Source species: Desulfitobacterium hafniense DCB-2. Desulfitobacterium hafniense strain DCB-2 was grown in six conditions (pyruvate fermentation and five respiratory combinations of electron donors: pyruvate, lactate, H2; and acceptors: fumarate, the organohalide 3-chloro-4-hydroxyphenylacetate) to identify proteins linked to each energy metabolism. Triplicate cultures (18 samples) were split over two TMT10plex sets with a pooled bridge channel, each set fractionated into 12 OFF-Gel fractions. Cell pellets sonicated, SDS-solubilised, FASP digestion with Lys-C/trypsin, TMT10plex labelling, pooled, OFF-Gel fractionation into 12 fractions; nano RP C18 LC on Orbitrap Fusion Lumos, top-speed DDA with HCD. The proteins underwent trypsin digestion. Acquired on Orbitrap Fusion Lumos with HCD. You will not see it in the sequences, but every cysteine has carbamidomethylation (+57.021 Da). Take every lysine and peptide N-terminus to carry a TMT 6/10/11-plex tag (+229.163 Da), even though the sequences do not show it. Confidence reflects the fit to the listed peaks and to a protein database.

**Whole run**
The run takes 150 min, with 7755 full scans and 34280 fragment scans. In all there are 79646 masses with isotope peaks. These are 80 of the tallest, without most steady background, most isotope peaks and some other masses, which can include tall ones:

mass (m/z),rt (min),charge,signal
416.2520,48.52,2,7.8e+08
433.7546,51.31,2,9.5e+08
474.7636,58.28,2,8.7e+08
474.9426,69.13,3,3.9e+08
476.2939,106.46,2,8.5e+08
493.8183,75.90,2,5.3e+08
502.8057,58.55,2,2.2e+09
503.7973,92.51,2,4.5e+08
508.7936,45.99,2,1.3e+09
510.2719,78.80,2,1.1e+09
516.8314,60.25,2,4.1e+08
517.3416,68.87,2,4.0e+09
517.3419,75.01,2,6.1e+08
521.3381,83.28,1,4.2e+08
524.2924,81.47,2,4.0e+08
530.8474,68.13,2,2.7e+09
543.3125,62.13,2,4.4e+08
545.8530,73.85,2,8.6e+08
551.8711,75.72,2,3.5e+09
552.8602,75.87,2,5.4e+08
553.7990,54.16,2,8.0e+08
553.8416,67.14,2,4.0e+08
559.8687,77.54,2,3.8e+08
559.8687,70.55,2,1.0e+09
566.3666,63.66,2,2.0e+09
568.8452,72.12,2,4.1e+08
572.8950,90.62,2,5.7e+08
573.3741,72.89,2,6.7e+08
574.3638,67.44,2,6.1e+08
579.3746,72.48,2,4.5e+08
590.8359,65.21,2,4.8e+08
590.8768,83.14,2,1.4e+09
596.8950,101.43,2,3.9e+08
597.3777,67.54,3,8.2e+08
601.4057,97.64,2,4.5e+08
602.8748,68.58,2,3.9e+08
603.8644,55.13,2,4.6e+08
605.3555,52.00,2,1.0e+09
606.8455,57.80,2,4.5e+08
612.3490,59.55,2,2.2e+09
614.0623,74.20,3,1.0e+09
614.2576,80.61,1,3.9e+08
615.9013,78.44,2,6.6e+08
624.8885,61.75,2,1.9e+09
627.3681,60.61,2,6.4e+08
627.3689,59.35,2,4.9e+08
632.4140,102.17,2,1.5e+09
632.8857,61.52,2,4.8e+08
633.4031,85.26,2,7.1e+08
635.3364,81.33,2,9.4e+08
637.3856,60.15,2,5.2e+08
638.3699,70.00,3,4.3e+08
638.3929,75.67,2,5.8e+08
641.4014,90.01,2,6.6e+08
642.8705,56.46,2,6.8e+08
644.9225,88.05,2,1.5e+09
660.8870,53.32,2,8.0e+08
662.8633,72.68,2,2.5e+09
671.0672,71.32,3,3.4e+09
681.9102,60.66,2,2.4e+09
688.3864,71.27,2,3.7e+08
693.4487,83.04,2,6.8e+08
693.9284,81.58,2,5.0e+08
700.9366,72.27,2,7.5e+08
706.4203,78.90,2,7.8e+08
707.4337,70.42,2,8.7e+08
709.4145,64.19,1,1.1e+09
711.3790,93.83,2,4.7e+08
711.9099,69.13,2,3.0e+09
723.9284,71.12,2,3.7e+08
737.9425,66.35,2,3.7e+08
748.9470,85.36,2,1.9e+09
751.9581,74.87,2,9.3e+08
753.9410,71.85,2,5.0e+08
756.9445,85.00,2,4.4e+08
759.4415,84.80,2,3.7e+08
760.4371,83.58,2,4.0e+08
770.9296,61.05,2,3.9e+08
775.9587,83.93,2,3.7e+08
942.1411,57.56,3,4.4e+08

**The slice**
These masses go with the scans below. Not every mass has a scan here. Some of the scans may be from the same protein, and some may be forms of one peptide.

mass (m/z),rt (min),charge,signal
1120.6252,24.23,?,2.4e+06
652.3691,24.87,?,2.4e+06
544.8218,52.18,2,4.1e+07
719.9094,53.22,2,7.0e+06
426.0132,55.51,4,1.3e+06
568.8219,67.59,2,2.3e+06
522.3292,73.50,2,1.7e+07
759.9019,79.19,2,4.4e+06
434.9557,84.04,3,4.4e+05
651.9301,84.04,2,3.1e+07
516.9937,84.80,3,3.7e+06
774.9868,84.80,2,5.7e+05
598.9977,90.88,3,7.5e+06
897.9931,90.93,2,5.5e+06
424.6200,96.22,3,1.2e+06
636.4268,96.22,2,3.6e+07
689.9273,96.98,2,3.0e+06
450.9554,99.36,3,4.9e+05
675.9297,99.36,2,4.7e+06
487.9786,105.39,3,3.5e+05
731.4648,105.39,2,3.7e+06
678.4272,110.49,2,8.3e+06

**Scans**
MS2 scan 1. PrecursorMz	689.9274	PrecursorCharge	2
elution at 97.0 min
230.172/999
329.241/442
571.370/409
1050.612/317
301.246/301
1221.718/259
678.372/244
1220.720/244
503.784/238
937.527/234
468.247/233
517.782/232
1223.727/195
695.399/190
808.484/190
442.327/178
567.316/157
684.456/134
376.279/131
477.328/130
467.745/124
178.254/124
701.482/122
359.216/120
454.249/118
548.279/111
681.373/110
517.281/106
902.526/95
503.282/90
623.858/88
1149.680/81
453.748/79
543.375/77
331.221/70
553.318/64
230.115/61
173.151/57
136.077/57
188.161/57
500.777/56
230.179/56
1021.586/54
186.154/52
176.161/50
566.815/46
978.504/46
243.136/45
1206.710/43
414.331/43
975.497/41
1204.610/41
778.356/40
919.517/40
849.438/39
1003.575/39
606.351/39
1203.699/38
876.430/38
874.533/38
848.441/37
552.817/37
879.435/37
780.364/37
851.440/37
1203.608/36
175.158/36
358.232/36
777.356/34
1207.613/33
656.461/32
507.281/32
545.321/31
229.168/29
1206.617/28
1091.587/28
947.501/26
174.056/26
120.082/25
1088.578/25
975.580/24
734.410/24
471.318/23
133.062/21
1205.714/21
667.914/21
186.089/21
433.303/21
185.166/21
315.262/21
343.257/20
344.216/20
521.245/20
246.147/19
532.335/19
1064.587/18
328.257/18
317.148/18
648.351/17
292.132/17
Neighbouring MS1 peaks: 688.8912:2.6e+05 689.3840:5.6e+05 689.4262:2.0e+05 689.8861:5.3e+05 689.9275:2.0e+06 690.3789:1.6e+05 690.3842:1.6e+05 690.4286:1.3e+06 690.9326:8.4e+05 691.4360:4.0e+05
Candidates:
- VIEIW[+31.9898]TK (prob. 90%)
From: a variant or close relative of DNA-directed RNA polymerase subunit beta' (rpoC, Q250N9)
Fragment annotation: cleaved tag 230.172, a1 301.246, b1 329.241, y1 376.279, a2 414.331, b2 442.327, y2 477.328, a3 543.375, b3 571.370, a4 656.461, y3-NH3 678.372, b4 684.456, y3 695.399, y4 808.484, a5 874.533, b5 902.526, y5-H2O 919.517, y5 937.527, a6 975.580, b6 1003.575, y6 1050.612

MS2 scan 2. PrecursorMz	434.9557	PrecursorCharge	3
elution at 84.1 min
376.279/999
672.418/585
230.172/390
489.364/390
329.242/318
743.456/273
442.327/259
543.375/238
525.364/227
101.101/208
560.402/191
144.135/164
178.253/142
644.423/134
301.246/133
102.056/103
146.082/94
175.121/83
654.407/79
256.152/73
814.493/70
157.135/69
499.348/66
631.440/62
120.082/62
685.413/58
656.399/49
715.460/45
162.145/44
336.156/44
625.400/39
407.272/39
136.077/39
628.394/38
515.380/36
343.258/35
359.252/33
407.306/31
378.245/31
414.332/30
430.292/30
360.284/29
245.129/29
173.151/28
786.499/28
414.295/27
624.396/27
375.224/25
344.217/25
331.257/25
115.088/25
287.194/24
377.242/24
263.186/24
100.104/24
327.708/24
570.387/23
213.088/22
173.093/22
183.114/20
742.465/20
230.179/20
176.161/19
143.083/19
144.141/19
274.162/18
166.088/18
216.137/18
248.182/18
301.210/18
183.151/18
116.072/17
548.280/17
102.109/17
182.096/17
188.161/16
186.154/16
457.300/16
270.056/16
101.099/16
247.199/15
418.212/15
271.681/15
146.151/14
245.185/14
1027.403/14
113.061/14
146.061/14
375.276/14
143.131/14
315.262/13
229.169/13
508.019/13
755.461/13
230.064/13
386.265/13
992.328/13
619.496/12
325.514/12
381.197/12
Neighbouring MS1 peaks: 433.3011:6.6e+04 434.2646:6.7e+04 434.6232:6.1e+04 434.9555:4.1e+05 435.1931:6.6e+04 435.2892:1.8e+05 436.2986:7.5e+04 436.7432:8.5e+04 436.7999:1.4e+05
Candidates:
- VLTEAAIK (prob. 99%)
From: DNA-directed RNA polymerase subunit beta' (rpoC, Q250N9)
Fragment annotation: imm E 102.056, int. AA-CO 115.088, int. AA 143.083, cleaved tag 230.172, y2^2+ 245.185, a1 301.246, b1 329.242, y1-NH3 359.252, y1 376.279, a2 414.332, b2 442.327, y2 489.364, a3 515.380, b3-H2O 525.364, b3 543.375, y3 560.402, y4 631.440, a4 644.423, b4-H2O 654.407, b4 672.418, a5 715.460, b5 743.456, a6 786.499, b6 814.493

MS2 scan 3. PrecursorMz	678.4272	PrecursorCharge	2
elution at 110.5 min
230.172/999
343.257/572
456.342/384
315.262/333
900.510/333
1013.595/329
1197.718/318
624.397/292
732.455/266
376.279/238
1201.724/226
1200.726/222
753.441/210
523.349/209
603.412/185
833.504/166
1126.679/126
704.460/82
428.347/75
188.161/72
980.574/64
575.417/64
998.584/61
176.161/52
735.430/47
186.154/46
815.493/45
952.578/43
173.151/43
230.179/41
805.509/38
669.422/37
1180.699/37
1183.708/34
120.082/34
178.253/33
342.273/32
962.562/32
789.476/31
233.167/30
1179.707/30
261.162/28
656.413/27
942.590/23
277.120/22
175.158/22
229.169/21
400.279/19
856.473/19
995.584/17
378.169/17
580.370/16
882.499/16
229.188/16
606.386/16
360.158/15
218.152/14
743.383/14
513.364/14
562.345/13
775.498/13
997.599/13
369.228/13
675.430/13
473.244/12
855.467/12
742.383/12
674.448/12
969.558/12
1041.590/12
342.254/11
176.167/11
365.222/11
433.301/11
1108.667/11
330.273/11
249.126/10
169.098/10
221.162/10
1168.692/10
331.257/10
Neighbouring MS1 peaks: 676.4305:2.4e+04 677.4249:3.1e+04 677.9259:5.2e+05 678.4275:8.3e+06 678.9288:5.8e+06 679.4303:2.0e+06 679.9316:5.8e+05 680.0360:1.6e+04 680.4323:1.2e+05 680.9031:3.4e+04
Candidates:
- LLFETFK (prob. 99%)
From: Stage 0 sporulation protein A homolog (Dhaf_4841, B8FZ84)
Fragment annotation: imm F 120.082, cleaved tag 230.172, int. LF-CO 233.167, int. TF 249.126, int. LF 261.162, int. FE 277.120, a1 315.262, b1 343.257, int. FET-H2O 360.158, y1 376.279, int. FET 378.169, a2 428.347, b2 456.342, y2 523.349, a3 575.417, b3 603.412, y3-H2O 606.386, y3 624.397, precursor-H2O^2+ 669.422, a4 704.460, b4 732.455, y4-H2O 735.430, y4 753.441, a5 805.509, b5-H2O 815.493, b5 833.504, y5-H2O 882.499, y5 900.510, a6 952.578, b6-H2O 962.562, b6 980.574, y6-H2O 995.584, y6 1013.595

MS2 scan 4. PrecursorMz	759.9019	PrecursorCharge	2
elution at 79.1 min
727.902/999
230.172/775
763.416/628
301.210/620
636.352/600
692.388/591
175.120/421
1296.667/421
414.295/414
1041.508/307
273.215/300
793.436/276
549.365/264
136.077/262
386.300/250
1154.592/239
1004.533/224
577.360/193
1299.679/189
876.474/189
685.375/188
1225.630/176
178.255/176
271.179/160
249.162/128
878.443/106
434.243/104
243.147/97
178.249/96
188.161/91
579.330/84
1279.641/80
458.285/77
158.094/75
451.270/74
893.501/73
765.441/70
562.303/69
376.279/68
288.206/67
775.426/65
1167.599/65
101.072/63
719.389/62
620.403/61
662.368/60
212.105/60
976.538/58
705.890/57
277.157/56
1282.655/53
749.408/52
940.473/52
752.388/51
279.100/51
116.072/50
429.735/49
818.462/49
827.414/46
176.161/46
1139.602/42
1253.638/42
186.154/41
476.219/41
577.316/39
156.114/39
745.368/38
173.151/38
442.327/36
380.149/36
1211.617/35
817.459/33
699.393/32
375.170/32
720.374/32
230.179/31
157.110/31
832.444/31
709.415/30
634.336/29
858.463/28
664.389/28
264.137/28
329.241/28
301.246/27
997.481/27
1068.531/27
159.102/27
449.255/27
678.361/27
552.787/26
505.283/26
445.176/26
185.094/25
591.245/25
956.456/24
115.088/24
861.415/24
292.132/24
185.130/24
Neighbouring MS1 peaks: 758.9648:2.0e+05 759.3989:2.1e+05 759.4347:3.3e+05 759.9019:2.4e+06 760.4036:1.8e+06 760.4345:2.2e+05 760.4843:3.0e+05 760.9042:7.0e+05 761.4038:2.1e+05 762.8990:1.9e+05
Candidates:
- AIYDTM[+15.9949]QYIR (prob. 99%)
From: ATP-dependent Clp protease proteolytic subunit 2 (clpP2, Q24S49)
Fragment annotation: imm Q 101.072, imm Y 136.077, y1-H2O 157.110, y1-NH3 158.094, y1 175.120, cleaved tag 230.172, y2-NH3 271.179, a1 273.215, y2 288.206, b1 301.210, int. YDT 380.149, a2 386.300, b2 414.295, y3-NH3 434.243, y3 451.270, a3 549.365, y4-NH3 562.303, b3 577.360, y4 579.330, y5-CH4SO 662.368, a4 664.389, b4 692.388, precursor-CH4SO^2+ 727.902, y6-CH4SO 763.416, a5 765.441, b5-H2O 775.426, b5 793.436, y6 827.414, b6-CH4SO 876.474, y7-CH4SO 878.443, b6 940.473, b7-CH4SO 1004.533, y8-CH4SO 1041.508, b7 1068.531, y9-CH4SO 1154.592, b8-CH4SO 1167.599

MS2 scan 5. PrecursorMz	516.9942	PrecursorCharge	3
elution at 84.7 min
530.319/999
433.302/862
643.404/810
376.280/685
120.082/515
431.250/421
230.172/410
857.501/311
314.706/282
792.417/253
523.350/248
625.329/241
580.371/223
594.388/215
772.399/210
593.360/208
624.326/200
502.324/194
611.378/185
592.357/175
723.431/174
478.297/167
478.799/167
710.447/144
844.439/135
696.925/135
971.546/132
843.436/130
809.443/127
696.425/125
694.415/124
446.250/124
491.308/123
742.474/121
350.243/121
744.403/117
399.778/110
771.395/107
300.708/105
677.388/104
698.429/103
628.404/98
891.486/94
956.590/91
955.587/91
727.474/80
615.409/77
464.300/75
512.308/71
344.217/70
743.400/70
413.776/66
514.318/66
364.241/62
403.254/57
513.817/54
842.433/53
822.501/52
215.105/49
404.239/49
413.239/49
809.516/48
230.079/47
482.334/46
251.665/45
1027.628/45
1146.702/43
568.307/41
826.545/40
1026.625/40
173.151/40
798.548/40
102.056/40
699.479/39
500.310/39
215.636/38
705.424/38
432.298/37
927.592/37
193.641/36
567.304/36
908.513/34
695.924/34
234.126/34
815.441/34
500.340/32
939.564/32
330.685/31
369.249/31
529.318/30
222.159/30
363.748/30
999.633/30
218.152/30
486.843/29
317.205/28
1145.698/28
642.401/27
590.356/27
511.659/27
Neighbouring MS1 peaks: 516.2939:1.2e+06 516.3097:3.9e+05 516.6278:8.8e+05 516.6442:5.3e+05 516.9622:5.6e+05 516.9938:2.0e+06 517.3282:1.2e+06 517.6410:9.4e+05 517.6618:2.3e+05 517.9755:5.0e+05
Candidates:
- RLEVVEAFK (prob. 99%)
From: DNA-directed RNA polymerase subunit beta' (rpoC, Q250N9)
Fragment annotation: imm E 102.056, imm F 120.082, b1^2+ 193.641, cleaved tag 230.172, b3^2+ 314.706, b4^2+ 364.241, y1 376.280, b5^2+ 413.776, b6^2+ 478.297, b6^2+ iso1 478.799, b2-NH3 482.334, b7^2+ 513.817, b7^2+ iso1 514.318, y2 523.350, y3 594.388, b3-NH3 611.378, b3 628.404, a4 699.479, y4-H2O 705.424, b4-NH3 710.447, y4 723.431, b4 727.474, a5 798.548, b5-NH3 809.516, y5 822.501, b5 826.545, a6 927.592, b6 955.587, b6 iso1 956.590, b7 1026.625, b7 iso1 1027.628, y8-H2O 1145.698
Probable co-eluting peptide: SSYGFAITDK (3+, m/z 516.29): b2 404.239, y2 491.308, b3 567.304, y3 592.357, b4 624.326, b5 771.395, b6 842.433

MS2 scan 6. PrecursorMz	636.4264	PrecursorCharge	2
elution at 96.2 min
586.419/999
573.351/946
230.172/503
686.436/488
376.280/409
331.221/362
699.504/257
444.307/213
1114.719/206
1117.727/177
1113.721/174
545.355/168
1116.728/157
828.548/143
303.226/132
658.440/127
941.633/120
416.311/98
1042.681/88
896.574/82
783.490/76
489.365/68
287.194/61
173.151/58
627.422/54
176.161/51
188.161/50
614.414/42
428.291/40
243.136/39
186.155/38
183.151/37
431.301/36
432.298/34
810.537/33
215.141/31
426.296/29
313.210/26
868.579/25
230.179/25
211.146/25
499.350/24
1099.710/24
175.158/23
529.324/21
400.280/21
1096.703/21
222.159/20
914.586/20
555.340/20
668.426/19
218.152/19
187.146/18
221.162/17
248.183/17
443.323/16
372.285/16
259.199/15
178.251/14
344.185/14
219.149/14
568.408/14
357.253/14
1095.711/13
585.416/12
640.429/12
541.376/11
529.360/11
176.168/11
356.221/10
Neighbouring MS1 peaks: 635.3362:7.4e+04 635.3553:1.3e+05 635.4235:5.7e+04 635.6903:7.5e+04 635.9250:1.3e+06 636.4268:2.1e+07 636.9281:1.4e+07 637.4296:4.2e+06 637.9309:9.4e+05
Candidates:
- TIELPIK (prob. 99%)
From: DNA-directed RNA polymerase subunit beta' (rpoC, Q250N9)
Fragment annotation: int. LP-CO 183.151, int. LP 211.146, int. IE-CO 215.141, cleaved tag 230.172, int. IE 243.136, a1 303.226, b1 331.221, int. IEL 356.221, y1 376.280, a2 416.311, b2-H2O 426.296, b2 444.307, y2 489.365, a3 545.355, b3-H2O 555.340, y3-H2O 568.408, b3 573.351, y3 586.419, precursor-H2O^2+ 627.422, a4 658.440, b4-H2O 668.426, b4 686.436, y4 699.504, b5 783.490, y5-H2O 810.537, y5 828.548, a6 868.579, b6 896.574, y6 941.633

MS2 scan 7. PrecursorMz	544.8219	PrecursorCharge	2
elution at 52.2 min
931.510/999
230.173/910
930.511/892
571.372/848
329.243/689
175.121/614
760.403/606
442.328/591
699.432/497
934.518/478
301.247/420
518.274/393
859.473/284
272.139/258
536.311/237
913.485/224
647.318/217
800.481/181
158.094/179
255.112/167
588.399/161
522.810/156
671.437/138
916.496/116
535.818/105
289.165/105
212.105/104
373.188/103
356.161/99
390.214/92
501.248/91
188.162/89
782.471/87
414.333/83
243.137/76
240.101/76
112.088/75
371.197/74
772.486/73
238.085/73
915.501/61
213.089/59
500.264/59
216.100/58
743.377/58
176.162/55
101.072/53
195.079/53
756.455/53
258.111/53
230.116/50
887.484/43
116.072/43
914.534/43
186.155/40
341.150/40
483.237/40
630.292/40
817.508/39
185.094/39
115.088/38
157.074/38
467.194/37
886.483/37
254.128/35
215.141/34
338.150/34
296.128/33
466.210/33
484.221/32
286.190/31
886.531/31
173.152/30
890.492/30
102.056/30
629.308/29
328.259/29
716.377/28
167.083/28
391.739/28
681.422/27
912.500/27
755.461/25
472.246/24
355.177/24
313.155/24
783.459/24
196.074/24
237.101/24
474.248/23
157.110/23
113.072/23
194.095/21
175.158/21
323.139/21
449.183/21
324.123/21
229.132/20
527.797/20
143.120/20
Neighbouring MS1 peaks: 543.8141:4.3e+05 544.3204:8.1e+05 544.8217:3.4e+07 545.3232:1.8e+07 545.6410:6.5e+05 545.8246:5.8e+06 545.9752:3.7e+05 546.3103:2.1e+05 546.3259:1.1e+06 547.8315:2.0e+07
Candidates:
- VIEQTNR (prob. 99%)
From: ATP-dependent Clp protease proteolytic subunit 2 (clpP2, Q24S49)
Fragment annotation: imm Q 101.072, imm E 102.056, imm R-NH3 112.088, y1-H2O 157.110, y1-NH3 158.094, y1 175.121, int. QT-H2O 212.105, int. IE-CO 215.141, int. TN 216.100, int. QT 230.116, cleaved tag 230.173, int. EQ-H2O 240.101, int. IE 243.137, int. EQ 258.111, y2-NH3 272.139, y2 289.165, a1 301.247, b1 329.243, int. IEQ 371.197, y3-NH3 373.188, y3 390.214, a2 414.333, b2 442.328, int. IEQT 472.246, y4-H2O 500.264, y4-NH3 501.248, y4 518.274, precursor-H2O^2+ 535.818, precursor-NH3^2+ 536.311, b3 571.372, y5-H2O 629.308, y5-NH3 630.292, y5 647.318, a4 671.437, b4-H2O 681.422, b4 699.432, y6-NH3 743.377, y6 760.403, a5 772.486, b5-H2O 782.471, b5-NH3 783.459, b5 800.481, a6 886.531, b6 914.534

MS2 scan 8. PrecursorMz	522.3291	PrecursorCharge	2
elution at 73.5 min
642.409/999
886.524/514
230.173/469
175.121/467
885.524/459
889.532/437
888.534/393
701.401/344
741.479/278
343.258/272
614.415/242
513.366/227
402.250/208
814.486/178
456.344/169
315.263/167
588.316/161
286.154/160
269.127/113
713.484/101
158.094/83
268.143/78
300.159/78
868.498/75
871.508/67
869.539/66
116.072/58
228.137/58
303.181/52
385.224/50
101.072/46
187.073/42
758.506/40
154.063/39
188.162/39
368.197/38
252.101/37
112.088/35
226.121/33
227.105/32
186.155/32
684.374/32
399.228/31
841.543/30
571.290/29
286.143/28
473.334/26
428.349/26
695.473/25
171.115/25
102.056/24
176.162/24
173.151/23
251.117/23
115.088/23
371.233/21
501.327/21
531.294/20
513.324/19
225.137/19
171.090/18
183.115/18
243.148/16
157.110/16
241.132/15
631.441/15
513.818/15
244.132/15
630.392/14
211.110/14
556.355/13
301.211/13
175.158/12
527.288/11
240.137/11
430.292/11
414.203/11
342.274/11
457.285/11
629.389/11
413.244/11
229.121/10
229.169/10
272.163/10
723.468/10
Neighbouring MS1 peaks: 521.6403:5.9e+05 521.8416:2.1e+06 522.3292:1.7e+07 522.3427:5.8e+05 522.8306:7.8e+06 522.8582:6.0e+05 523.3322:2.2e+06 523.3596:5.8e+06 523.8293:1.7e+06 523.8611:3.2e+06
Candidates:
- LLGEVQR (prob. 99%)
From: DNA-directed RNA polymerase subunit beta' (rpoC, Q250N9)
Fragment annotation: imm Q 101.072, imm E 102.056, imm R-NH3 112.088, y1-H2O 157.110, y1-NH3 158.094, int. LG 171.115, y1 175.121, int. GE 187.073, int. EV-H2O 211.110, int. VQ 228.137, int. EV 229.121, cleaved tag 230.173, int. GEV 286.143, y2-NH3 286.154, int. LGE 300.159, y2 303.181, a1 315.263, b1 343.258, y3-NH3 385.224, int. LGEV 399.228, y3 402.250, int. GEVQ 414.203, a2 428.349, b2 456.344, precursor-H2O^2+ 513.324, b3 513.366, precursor-NH3^2+ 513.818, y4 531.294, y5-NH3 571.290, y5 588.316, a4 614.415, b4 642.409, y6-NH3 684.374, y6 701.401, a5 713.484, b5-H2O 723.468, b5 741.479, a6 841.543, b6 869.539

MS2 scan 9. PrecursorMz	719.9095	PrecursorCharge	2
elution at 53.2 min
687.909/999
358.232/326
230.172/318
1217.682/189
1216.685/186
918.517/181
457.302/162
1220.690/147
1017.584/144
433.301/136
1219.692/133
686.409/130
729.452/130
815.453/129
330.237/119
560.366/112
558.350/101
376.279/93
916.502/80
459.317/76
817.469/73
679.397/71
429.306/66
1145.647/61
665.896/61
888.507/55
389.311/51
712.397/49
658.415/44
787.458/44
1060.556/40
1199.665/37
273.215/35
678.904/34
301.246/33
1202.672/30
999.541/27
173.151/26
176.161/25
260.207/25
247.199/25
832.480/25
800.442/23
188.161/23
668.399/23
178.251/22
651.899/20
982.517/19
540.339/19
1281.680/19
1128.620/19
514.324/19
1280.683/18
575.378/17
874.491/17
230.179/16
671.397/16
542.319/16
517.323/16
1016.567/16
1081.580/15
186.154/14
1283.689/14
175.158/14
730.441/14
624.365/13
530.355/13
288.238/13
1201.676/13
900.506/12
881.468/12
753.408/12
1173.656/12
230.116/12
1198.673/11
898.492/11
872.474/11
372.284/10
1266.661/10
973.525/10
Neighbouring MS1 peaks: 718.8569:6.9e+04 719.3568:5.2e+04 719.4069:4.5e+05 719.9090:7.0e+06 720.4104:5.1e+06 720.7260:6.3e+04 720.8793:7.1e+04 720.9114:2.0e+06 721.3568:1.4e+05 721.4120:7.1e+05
Candidates:
- QVTQETM[+15.9949]K (prob. 99%)
From: Tryptophan--tRNA ligase (Dhaf_3426, B8FPL2)
Fragment annotation: cleaved tag 230.172, a1 330.237, b1 358.232, y1 376.279, a2 429.306, b2 457.302, y2-CH4SO 459.317, a3 530.355, b3-H2O 540.339, b3 558.350, y3-CH4SO 560.366, y3 624.365, a4 658.415, b4-H2O 668.399, b4 686.409, precursor-CH4SO^2+ 687.909, y4 753.408, a5 787.458, b5 815.453, y5-CH4SO 817.469, y5 881.468, a6 888.507, b6-H2O 898.492, b6 916.502, y6-CH4SO 918.517, y6 982.517, b7-CH4SO 999.541, y7-CH4SO 1017.584, y7 1081.580

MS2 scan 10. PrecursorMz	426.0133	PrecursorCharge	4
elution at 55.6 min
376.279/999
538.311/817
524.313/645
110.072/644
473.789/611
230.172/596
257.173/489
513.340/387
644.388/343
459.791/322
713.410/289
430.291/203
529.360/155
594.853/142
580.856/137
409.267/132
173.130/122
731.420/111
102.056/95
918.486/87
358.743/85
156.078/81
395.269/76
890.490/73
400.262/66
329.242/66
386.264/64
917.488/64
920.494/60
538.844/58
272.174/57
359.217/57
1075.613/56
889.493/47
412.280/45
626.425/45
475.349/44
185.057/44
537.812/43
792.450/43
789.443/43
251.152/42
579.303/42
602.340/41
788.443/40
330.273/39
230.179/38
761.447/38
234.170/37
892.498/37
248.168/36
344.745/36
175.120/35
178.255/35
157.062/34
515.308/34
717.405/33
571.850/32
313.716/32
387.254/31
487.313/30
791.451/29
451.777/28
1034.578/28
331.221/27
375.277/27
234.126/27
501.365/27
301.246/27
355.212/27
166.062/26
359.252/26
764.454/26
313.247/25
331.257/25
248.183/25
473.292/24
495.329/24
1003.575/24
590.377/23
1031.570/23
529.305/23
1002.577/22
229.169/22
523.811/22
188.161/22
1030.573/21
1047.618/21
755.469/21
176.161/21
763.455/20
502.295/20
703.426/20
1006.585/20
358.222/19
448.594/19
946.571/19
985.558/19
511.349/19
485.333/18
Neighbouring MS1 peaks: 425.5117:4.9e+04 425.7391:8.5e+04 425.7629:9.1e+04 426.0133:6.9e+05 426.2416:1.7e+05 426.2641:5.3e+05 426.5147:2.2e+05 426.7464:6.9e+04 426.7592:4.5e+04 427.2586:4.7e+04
Candidates:
- EKTEELHK (prob. 99%)
From: Polyprenyl synthetase (Dhaf_3184, B8G1F2)
Fragment annotation: imm E 102.056, imm H 110.072, cleaved tag 230.172, int. LH 251.152, y2^2+ 257.173, y3^2+ 313.716, a1 331.221, b2^2+ 358.743, b1 359.217, y1-NH3 359.252, y1 376.279, b3-H2O^2+ 400.262, b3^2+ 409.267, b4^2+ 473.789, y2-H2O 495.329, y2 513.340, b5-H2O^2+ 529.305, b5^2+ 538.311, b6^2+ 594.853, y3 626.425, int. KTEE 717.405, y4 755.469, b4 946.571, y6 985.558, a5 1047.618, b5 1075.613

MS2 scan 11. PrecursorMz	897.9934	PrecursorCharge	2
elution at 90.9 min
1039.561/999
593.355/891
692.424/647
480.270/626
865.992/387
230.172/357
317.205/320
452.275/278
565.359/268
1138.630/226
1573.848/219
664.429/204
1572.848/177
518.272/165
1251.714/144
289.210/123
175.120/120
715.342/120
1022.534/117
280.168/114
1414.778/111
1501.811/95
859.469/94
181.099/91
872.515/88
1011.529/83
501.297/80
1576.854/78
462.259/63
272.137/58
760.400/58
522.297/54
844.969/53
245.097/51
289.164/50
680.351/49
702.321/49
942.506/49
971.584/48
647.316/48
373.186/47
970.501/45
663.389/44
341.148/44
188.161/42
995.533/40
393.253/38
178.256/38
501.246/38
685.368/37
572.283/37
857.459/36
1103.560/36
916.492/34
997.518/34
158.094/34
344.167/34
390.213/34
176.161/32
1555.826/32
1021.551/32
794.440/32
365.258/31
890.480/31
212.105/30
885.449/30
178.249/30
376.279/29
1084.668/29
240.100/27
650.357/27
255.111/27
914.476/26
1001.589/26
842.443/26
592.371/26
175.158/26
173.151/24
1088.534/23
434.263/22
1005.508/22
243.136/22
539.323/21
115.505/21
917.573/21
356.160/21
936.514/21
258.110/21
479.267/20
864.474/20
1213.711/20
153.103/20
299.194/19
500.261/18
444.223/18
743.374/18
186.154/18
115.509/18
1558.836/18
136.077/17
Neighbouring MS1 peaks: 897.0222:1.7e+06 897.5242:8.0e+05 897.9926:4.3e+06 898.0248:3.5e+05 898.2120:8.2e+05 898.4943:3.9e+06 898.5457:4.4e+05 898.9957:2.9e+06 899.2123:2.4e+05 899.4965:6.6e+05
Against scan 7, the neutral mass is about 706.34 Da heavier. Shared peaks include scan 7's y1, y2, y3, y4, y5 and y6.
Candidates:
- SYLVPM[+15.9949]VIEQTNR (prob. 99%)
From: ATP-dependent Clp protease proteolytic subunit 2 (clpP2, Q24S49)
Fragment annotation: imm Y 136.077, y1-NH3 158.094, y1 175.120, cleaved tag 230.172, int. EQ-H2O 240.100, int. IE 243.136, int. PM[+15.9949] 245.097, int. EQ 258.110, y2-NH3 272.137, y2 289.164, a1 289.210, b1 317.205, int. VPM[+15.9949] 344.167, y3-NH3 373.186, y3 390.213, a2 452.275, b2-H2O 462.259, b2 480.270, y4-H2O 500.261, y4-NH3 501.246, y4 518.272, a3 565.359, b3 593.355, y5 647.316, a4 664.429, b4 692.424, y6-NH3 743.374, y6 760.400, y7-NH3 842.443, y7 859.469, precursor-CH4SO^2+ 865.992, b6-CH4SO 872.515, b6 936.514, y8-CH4SO 942.506, b7-CH4SO 971.584, y9-CH4SO 1039.561, b8-CH4SO 1084.668, y9 1103.560, y10-CH4SO 1138.630, b9-CH4SO 1213.711, y11-CH4SO 1251.714, y12-CH4SO 1414.778

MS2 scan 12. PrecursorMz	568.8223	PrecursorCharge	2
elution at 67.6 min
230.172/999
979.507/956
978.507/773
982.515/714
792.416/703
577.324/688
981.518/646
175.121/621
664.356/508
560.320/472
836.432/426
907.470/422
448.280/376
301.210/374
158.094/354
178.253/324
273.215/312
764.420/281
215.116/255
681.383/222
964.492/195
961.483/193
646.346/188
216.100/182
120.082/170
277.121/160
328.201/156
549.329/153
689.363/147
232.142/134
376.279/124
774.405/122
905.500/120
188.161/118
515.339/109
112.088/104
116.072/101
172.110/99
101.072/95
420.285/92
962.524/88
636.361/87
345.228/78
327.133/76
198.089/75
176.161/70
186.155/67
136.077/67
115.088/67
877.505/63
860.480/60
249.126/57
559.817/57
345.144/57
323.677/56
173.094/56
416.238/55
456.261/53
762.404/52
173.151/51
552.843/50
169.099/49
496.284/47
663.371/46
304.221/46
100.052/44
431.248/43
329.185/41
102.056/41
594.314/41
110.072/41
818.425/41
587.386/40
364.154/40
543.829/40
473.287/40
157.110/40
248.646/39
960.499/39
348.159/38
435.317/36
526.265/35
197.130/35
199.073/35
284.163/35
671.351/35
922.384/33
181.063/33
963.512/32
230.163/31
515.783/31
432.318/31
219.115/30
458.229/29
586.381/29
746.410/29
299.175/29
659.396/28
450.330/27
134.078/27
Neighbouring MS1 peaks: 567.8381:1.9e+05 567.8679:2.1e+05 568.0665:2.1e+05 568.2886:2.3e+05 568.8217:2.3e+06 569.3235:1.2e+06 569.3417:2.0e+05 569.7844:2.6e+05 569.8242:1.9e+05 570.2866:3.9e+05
Candidates:
- AFESQLGR (prob. 99%)
From: Chromosome partition protein Smc (smc, B8FRR8)
Fragment annotation: imm Q 101.072, imm E 102.056, imm R-NH3 112.088, imm F 120.082, y1-H2O 157.110, y1-NH3 158.094, y1 175.121, int. SQ-H2O 198.089, y2-NH3 215.116, int. SQ 216.100, cleaved tag 230.172, y2 232.142, int. FE-CO 249.126, a1 273.215, int. FE 277.121, int. QLG 299.175, b1 301.210, int. ESQ-H2O 327.133, y3-NH3 328.201, int. SQL 329.185, int. ESQ 345.144, y3 345.228, int. FES 364.154, a2 420.285, b2 448.280, y4-NH3 456.261, int. ESQL 458.229, y4 473.287, a3 549.329, precursor-H2O^2+ 559.817, y5 560.320, b3 577.324, a4 636.361, b4-H2O 646.346, b4 664.356, y6-H2O 671.351, y6 689.363, a5 764.420, b5-H2O 774.405, b5 792.416, y7-H2O 818.425, y7 836.432, a6 877.505, b6 905.500, b7 962.524

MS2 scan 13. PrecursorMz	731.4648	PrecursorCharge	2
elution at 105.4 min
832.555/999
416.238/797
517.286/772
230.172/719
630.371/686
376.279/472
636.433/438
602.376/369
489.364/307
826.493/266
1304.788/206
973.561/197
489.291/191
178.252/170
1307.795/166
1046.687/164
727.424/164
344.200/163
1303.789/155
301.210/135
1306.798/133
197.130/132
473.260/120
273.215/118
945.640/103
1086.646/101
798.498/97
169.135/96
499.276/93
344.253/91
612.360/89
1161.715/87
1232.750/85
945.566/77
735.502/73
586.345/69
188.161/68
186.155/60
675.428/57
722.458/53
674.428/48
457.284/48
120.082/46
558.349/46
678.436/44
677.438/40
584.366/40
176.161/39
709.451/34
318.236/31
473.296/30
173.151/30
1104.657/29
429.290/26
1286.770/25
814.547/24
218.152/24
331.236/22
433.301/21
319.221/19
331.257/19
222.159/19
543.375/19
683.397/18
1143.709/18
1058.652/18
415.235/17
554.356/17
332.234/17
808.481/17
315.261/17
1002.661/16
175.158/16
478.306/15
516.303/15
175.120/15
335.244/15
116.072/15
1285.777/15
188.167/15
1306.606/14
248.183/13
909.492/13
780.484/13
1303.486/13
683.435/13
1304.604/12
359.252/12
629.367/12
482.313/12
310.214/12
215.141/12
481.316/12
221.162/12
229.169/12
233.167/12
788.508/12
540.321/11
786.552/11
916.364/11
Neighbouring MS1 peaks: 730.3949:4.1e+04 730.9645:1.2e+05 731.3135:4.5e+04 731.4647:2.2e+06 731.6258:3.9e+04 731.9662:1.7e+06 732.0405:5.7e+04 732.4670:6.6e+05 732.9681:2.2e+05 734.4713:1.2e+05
Candidates:
- ADTLPVFLK (prob. 99%)
From: Chromosome partition protein Smc (smc, B8FRR8)
Fragment annotation: imm F 120.082, int. PV-CO 169.135, int. PV 197.130, int. TL 215.141, cleaved tag 230.172, a1 273.215, b1 301.210, int. LPV 310.214, int. PVF 344.200, y1-NH3 359.252, y1 376.279, b2 416.238, int. LPVF 457.284, a3 489.291, y2 489.364, b3-H2O 499.276, b3 517.286, a4 602.376, b4-H2O 612.360, b4 630.371, y3 636.433, precursor-H2O^2+ 722.458, b5 727.424, y4 735.502, a6 798.498, b6-H2O 808.481, b6 826.493, y5 832.555, a7 945.566, y6 945.640, b7 973.561, y7 1046.687, a8 1058.652, b8 1086.646, y8-H2O 1143.709, y8 1161.715

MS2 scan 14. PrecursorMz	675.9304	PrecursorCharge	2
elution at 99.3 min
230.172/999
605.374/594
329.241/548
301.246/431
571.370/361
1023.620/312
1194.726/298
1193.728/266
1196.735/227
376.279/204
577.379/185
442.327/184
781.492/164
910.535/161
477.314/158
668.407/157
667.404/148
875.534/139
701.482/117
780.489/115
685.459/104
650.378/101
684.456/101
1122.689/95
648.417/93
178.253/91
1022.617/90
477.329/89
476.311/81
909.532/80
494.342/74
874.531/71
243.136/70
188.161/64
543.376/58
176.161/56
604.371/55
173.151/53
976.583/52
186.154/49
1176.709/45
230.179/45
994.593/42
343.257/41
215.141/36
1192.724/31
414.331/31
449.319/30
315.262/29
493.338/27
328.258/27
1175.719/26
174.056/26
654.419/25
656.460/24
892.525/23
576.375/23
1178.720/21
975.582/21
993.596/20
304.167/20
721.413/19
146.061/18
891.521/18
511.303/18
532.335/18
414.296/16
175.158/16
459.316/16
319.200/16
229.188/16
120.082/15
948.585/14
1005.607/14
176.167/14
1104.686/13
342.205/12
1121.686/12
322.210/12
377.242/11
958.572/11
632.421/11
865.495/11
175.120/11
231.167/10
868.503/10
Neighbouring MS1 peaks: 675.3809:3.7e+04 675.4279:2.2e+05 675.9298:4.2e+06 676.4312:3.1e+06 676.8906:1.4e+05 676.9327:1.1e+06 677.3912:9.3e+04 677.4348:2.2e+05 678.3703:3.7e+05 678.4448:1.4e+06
Against scan 1, the neutral mass is about 27.99 Da lighter. Recurring here: that scan's b1, b2, b3, b4, y1 and y2. Shifted by that mass: that scan's b5 to 874.531, b6 to 975.582, y3 to 667.404, y4 to 780.489, y5 to 909.532.
Candidates:
- VIEIW[+3.9949]TK (prob. 90%)
From: a variant or close relative of DNA-directed RNA polymerase subunit beta' (rpoC, Q250N9)
Fragment annotation: cleaved tag 230.172, a1 301.246, b1 329.241, y1 376.279, a2 414.331, b2 442.327, y2-H2O 459.316, y2 477.329, a3 543.376, b3 571.370, y3-NH3 650.378, a4 656.460, y3 667.404, b4 684.456, y4 780.489, b5 874.531, y5-H2O 891.521, y5 909.532, b6 975.582, y6 1022.617

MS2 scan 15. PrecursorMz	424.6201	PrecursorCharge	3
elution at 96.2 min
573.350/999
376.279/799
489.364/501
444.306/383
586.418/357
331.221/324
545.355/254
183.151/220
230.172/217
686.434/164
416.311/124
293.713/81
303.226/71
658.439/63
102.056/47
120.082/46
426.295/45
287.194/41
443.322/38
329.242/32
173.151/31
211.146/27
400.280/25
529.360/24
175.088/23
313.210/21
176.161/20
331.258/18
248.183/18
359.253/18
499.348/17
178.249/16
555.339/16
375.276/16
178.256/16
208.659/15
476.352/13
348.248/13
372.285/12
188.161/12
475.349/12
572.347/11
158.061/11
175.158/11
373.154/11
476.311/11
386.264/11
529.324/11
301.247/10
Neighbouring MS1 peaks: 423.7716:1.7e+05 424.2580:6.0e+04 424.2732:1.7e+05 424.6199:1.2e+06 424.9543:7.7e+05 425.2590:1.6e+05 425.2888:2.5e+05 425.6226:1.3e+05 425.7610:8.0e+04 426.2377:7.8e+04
The same neutral mass as scan 6, in a different charge state and at about the same time. The peaks in common include that scan's b1, b2, b3, b4, y1, y2 and y3.
Candidates:
- TIELPIK (prob. 95%)
From: DNA-directed RNA polymerase subunit beta' (rpoC, Q250N9)
Fragment annotation: imm E 102.056, int. LP-CO 183.151, int. LP 211.146, cleaved tag 230.172, y3^2+ 293.713, a1 303.226, b1 331.221, y1-NH3 359.253, y1 376.279, a2 416.311, b2-H2O 426.295, b2 444.306, y2 489.364, a3 545.355, b3-H2O 555.339, b3 573.350, y3 586.418, a4 658.439, b4 686.434

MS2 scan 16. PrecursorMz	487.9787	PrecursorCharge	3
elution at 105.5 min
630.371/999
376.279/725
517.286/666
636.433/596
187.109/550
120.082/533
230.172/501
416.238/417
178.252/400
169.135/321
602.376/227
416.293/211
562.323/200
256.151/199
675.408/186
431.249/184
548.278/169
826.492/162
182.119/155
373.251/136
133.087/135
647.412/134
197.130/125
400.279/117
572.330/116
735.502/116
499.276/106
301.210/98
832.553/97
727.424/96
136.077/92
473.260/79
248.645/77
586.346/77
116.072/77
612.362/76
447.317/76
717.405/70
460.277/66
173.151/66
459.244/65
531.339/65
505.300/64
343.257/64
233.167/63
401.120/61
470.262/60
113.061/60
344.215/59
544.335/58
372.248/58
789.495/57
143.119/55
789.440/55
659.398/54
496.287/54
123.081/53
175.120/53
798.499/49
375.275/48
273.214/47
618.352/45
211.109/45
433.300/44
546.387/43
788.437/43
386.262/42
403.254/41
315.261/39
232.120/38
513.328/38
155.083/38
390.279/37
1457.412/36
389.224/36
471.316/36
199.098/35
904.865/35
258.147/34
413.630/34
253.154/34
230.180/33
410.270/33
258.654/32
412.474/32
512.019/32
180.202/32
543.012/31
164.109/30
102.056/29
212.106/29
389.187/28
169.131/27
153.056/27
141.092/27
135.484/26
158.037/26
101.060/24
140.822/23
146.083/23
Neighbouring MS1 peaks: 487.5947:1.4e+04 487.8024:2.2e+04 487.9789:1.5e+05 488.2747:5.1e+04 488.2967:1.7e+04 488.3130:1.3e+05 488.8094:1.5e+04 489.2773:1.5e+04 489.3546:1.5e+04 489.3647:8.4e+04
Same neutral mass as scan 13, at another charge and at about the same time. The peaks in common include scan 13's b3, b4, b5, b6, y1, y3, y4 and y5.
Candidates:
- ADTLPVFLK (prob. 99%)
From: Chromosome partition protein Smc (smc, B8FRR8)
Fragment annotation: imm F 120.082, cleaved tag 230.172, a1 273.214, b1 301.210, y1 376.279, b2 416.238, b3-H2O 499.276, b3 517.286, a4 602.376, b4-H2O 612.362, b4 630.371, y3 636.433, b5 727.424, y4 735.502, a6 798.499, b6 826.492, y5 832.553

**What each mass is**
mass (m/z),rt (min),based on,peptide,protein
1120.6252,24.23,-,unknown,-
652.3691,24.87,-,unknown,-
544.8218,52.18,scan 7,VIEQTNR,clpP2
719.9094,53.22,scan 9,QVTQETM[+15.9949]K,Tryptophan--tRNA ligase (B8FPL2)
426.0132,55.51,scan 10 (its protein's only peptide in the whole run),EKTEELHK,Polyprenyl synthetase (B8G1F2) (rests on one peptide)
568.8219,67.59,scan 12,AFESQLGR,smc
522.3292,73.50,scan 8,LLGEVQR,rpoC
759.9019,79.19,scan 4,AIYDTM[+15.9949]QYIR,clpP2
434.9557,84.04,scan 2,VLTEAAIK,rpoC
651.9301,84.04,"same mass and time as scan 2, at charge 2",VLTEAAIK,rpoC
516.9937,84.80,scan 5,RLEVVEAFK,rpoC
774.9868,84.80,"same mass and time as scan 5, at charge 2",RLEVVEAFK,rpoC
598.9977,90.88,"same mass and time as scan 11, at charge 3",SYLVPM[+15.9949]VIEQTNR,clpP2
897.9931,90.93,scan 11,SYLVPM[+15.9949]VIEQTNR,clpP2
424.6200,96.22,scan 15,TIELPIK,rpoC
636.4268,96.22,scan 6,TIELPIK,rpoC
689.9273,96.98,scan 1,VIEIW[+31.9898]TK,a variant or close relative of rpoC
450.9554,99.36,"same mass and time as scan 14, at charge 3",VIEIW[+3.9949]TK,a variant or close relative of rpoC
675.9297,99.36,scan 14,VIEIW[+3.9949]TK,a variant or close relative of rpoC
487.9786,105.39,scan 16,ADTLPVFLK,smc
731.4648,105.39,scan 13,ADTLPVFLK,smc
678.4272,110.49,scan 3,LLFETFK,Stage 0 sporulation protein A homolog (B8FZ84)

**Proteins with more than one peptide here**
- Scans 1, 2, 5, 6, 8, 14 and 15: 5 peptides of DNA-directed RNA polymerase subunit beta' (rpoC, Q250N9) or of its close relatives.
- Scans 4, 7 and 11: 3 peptides of ATP-dependent Clp protease proteolytic subunit 2 (clpP2, Q24S49). These scans cover residues 2-14 and 77-86 of its 202 residues.
- Scans 12, 13 and 16: 2 peptides of Chromosome partition protein Smc (smc, B8FRR8). These scans cover residues 4-12 and 627-634 of its 1198 residues.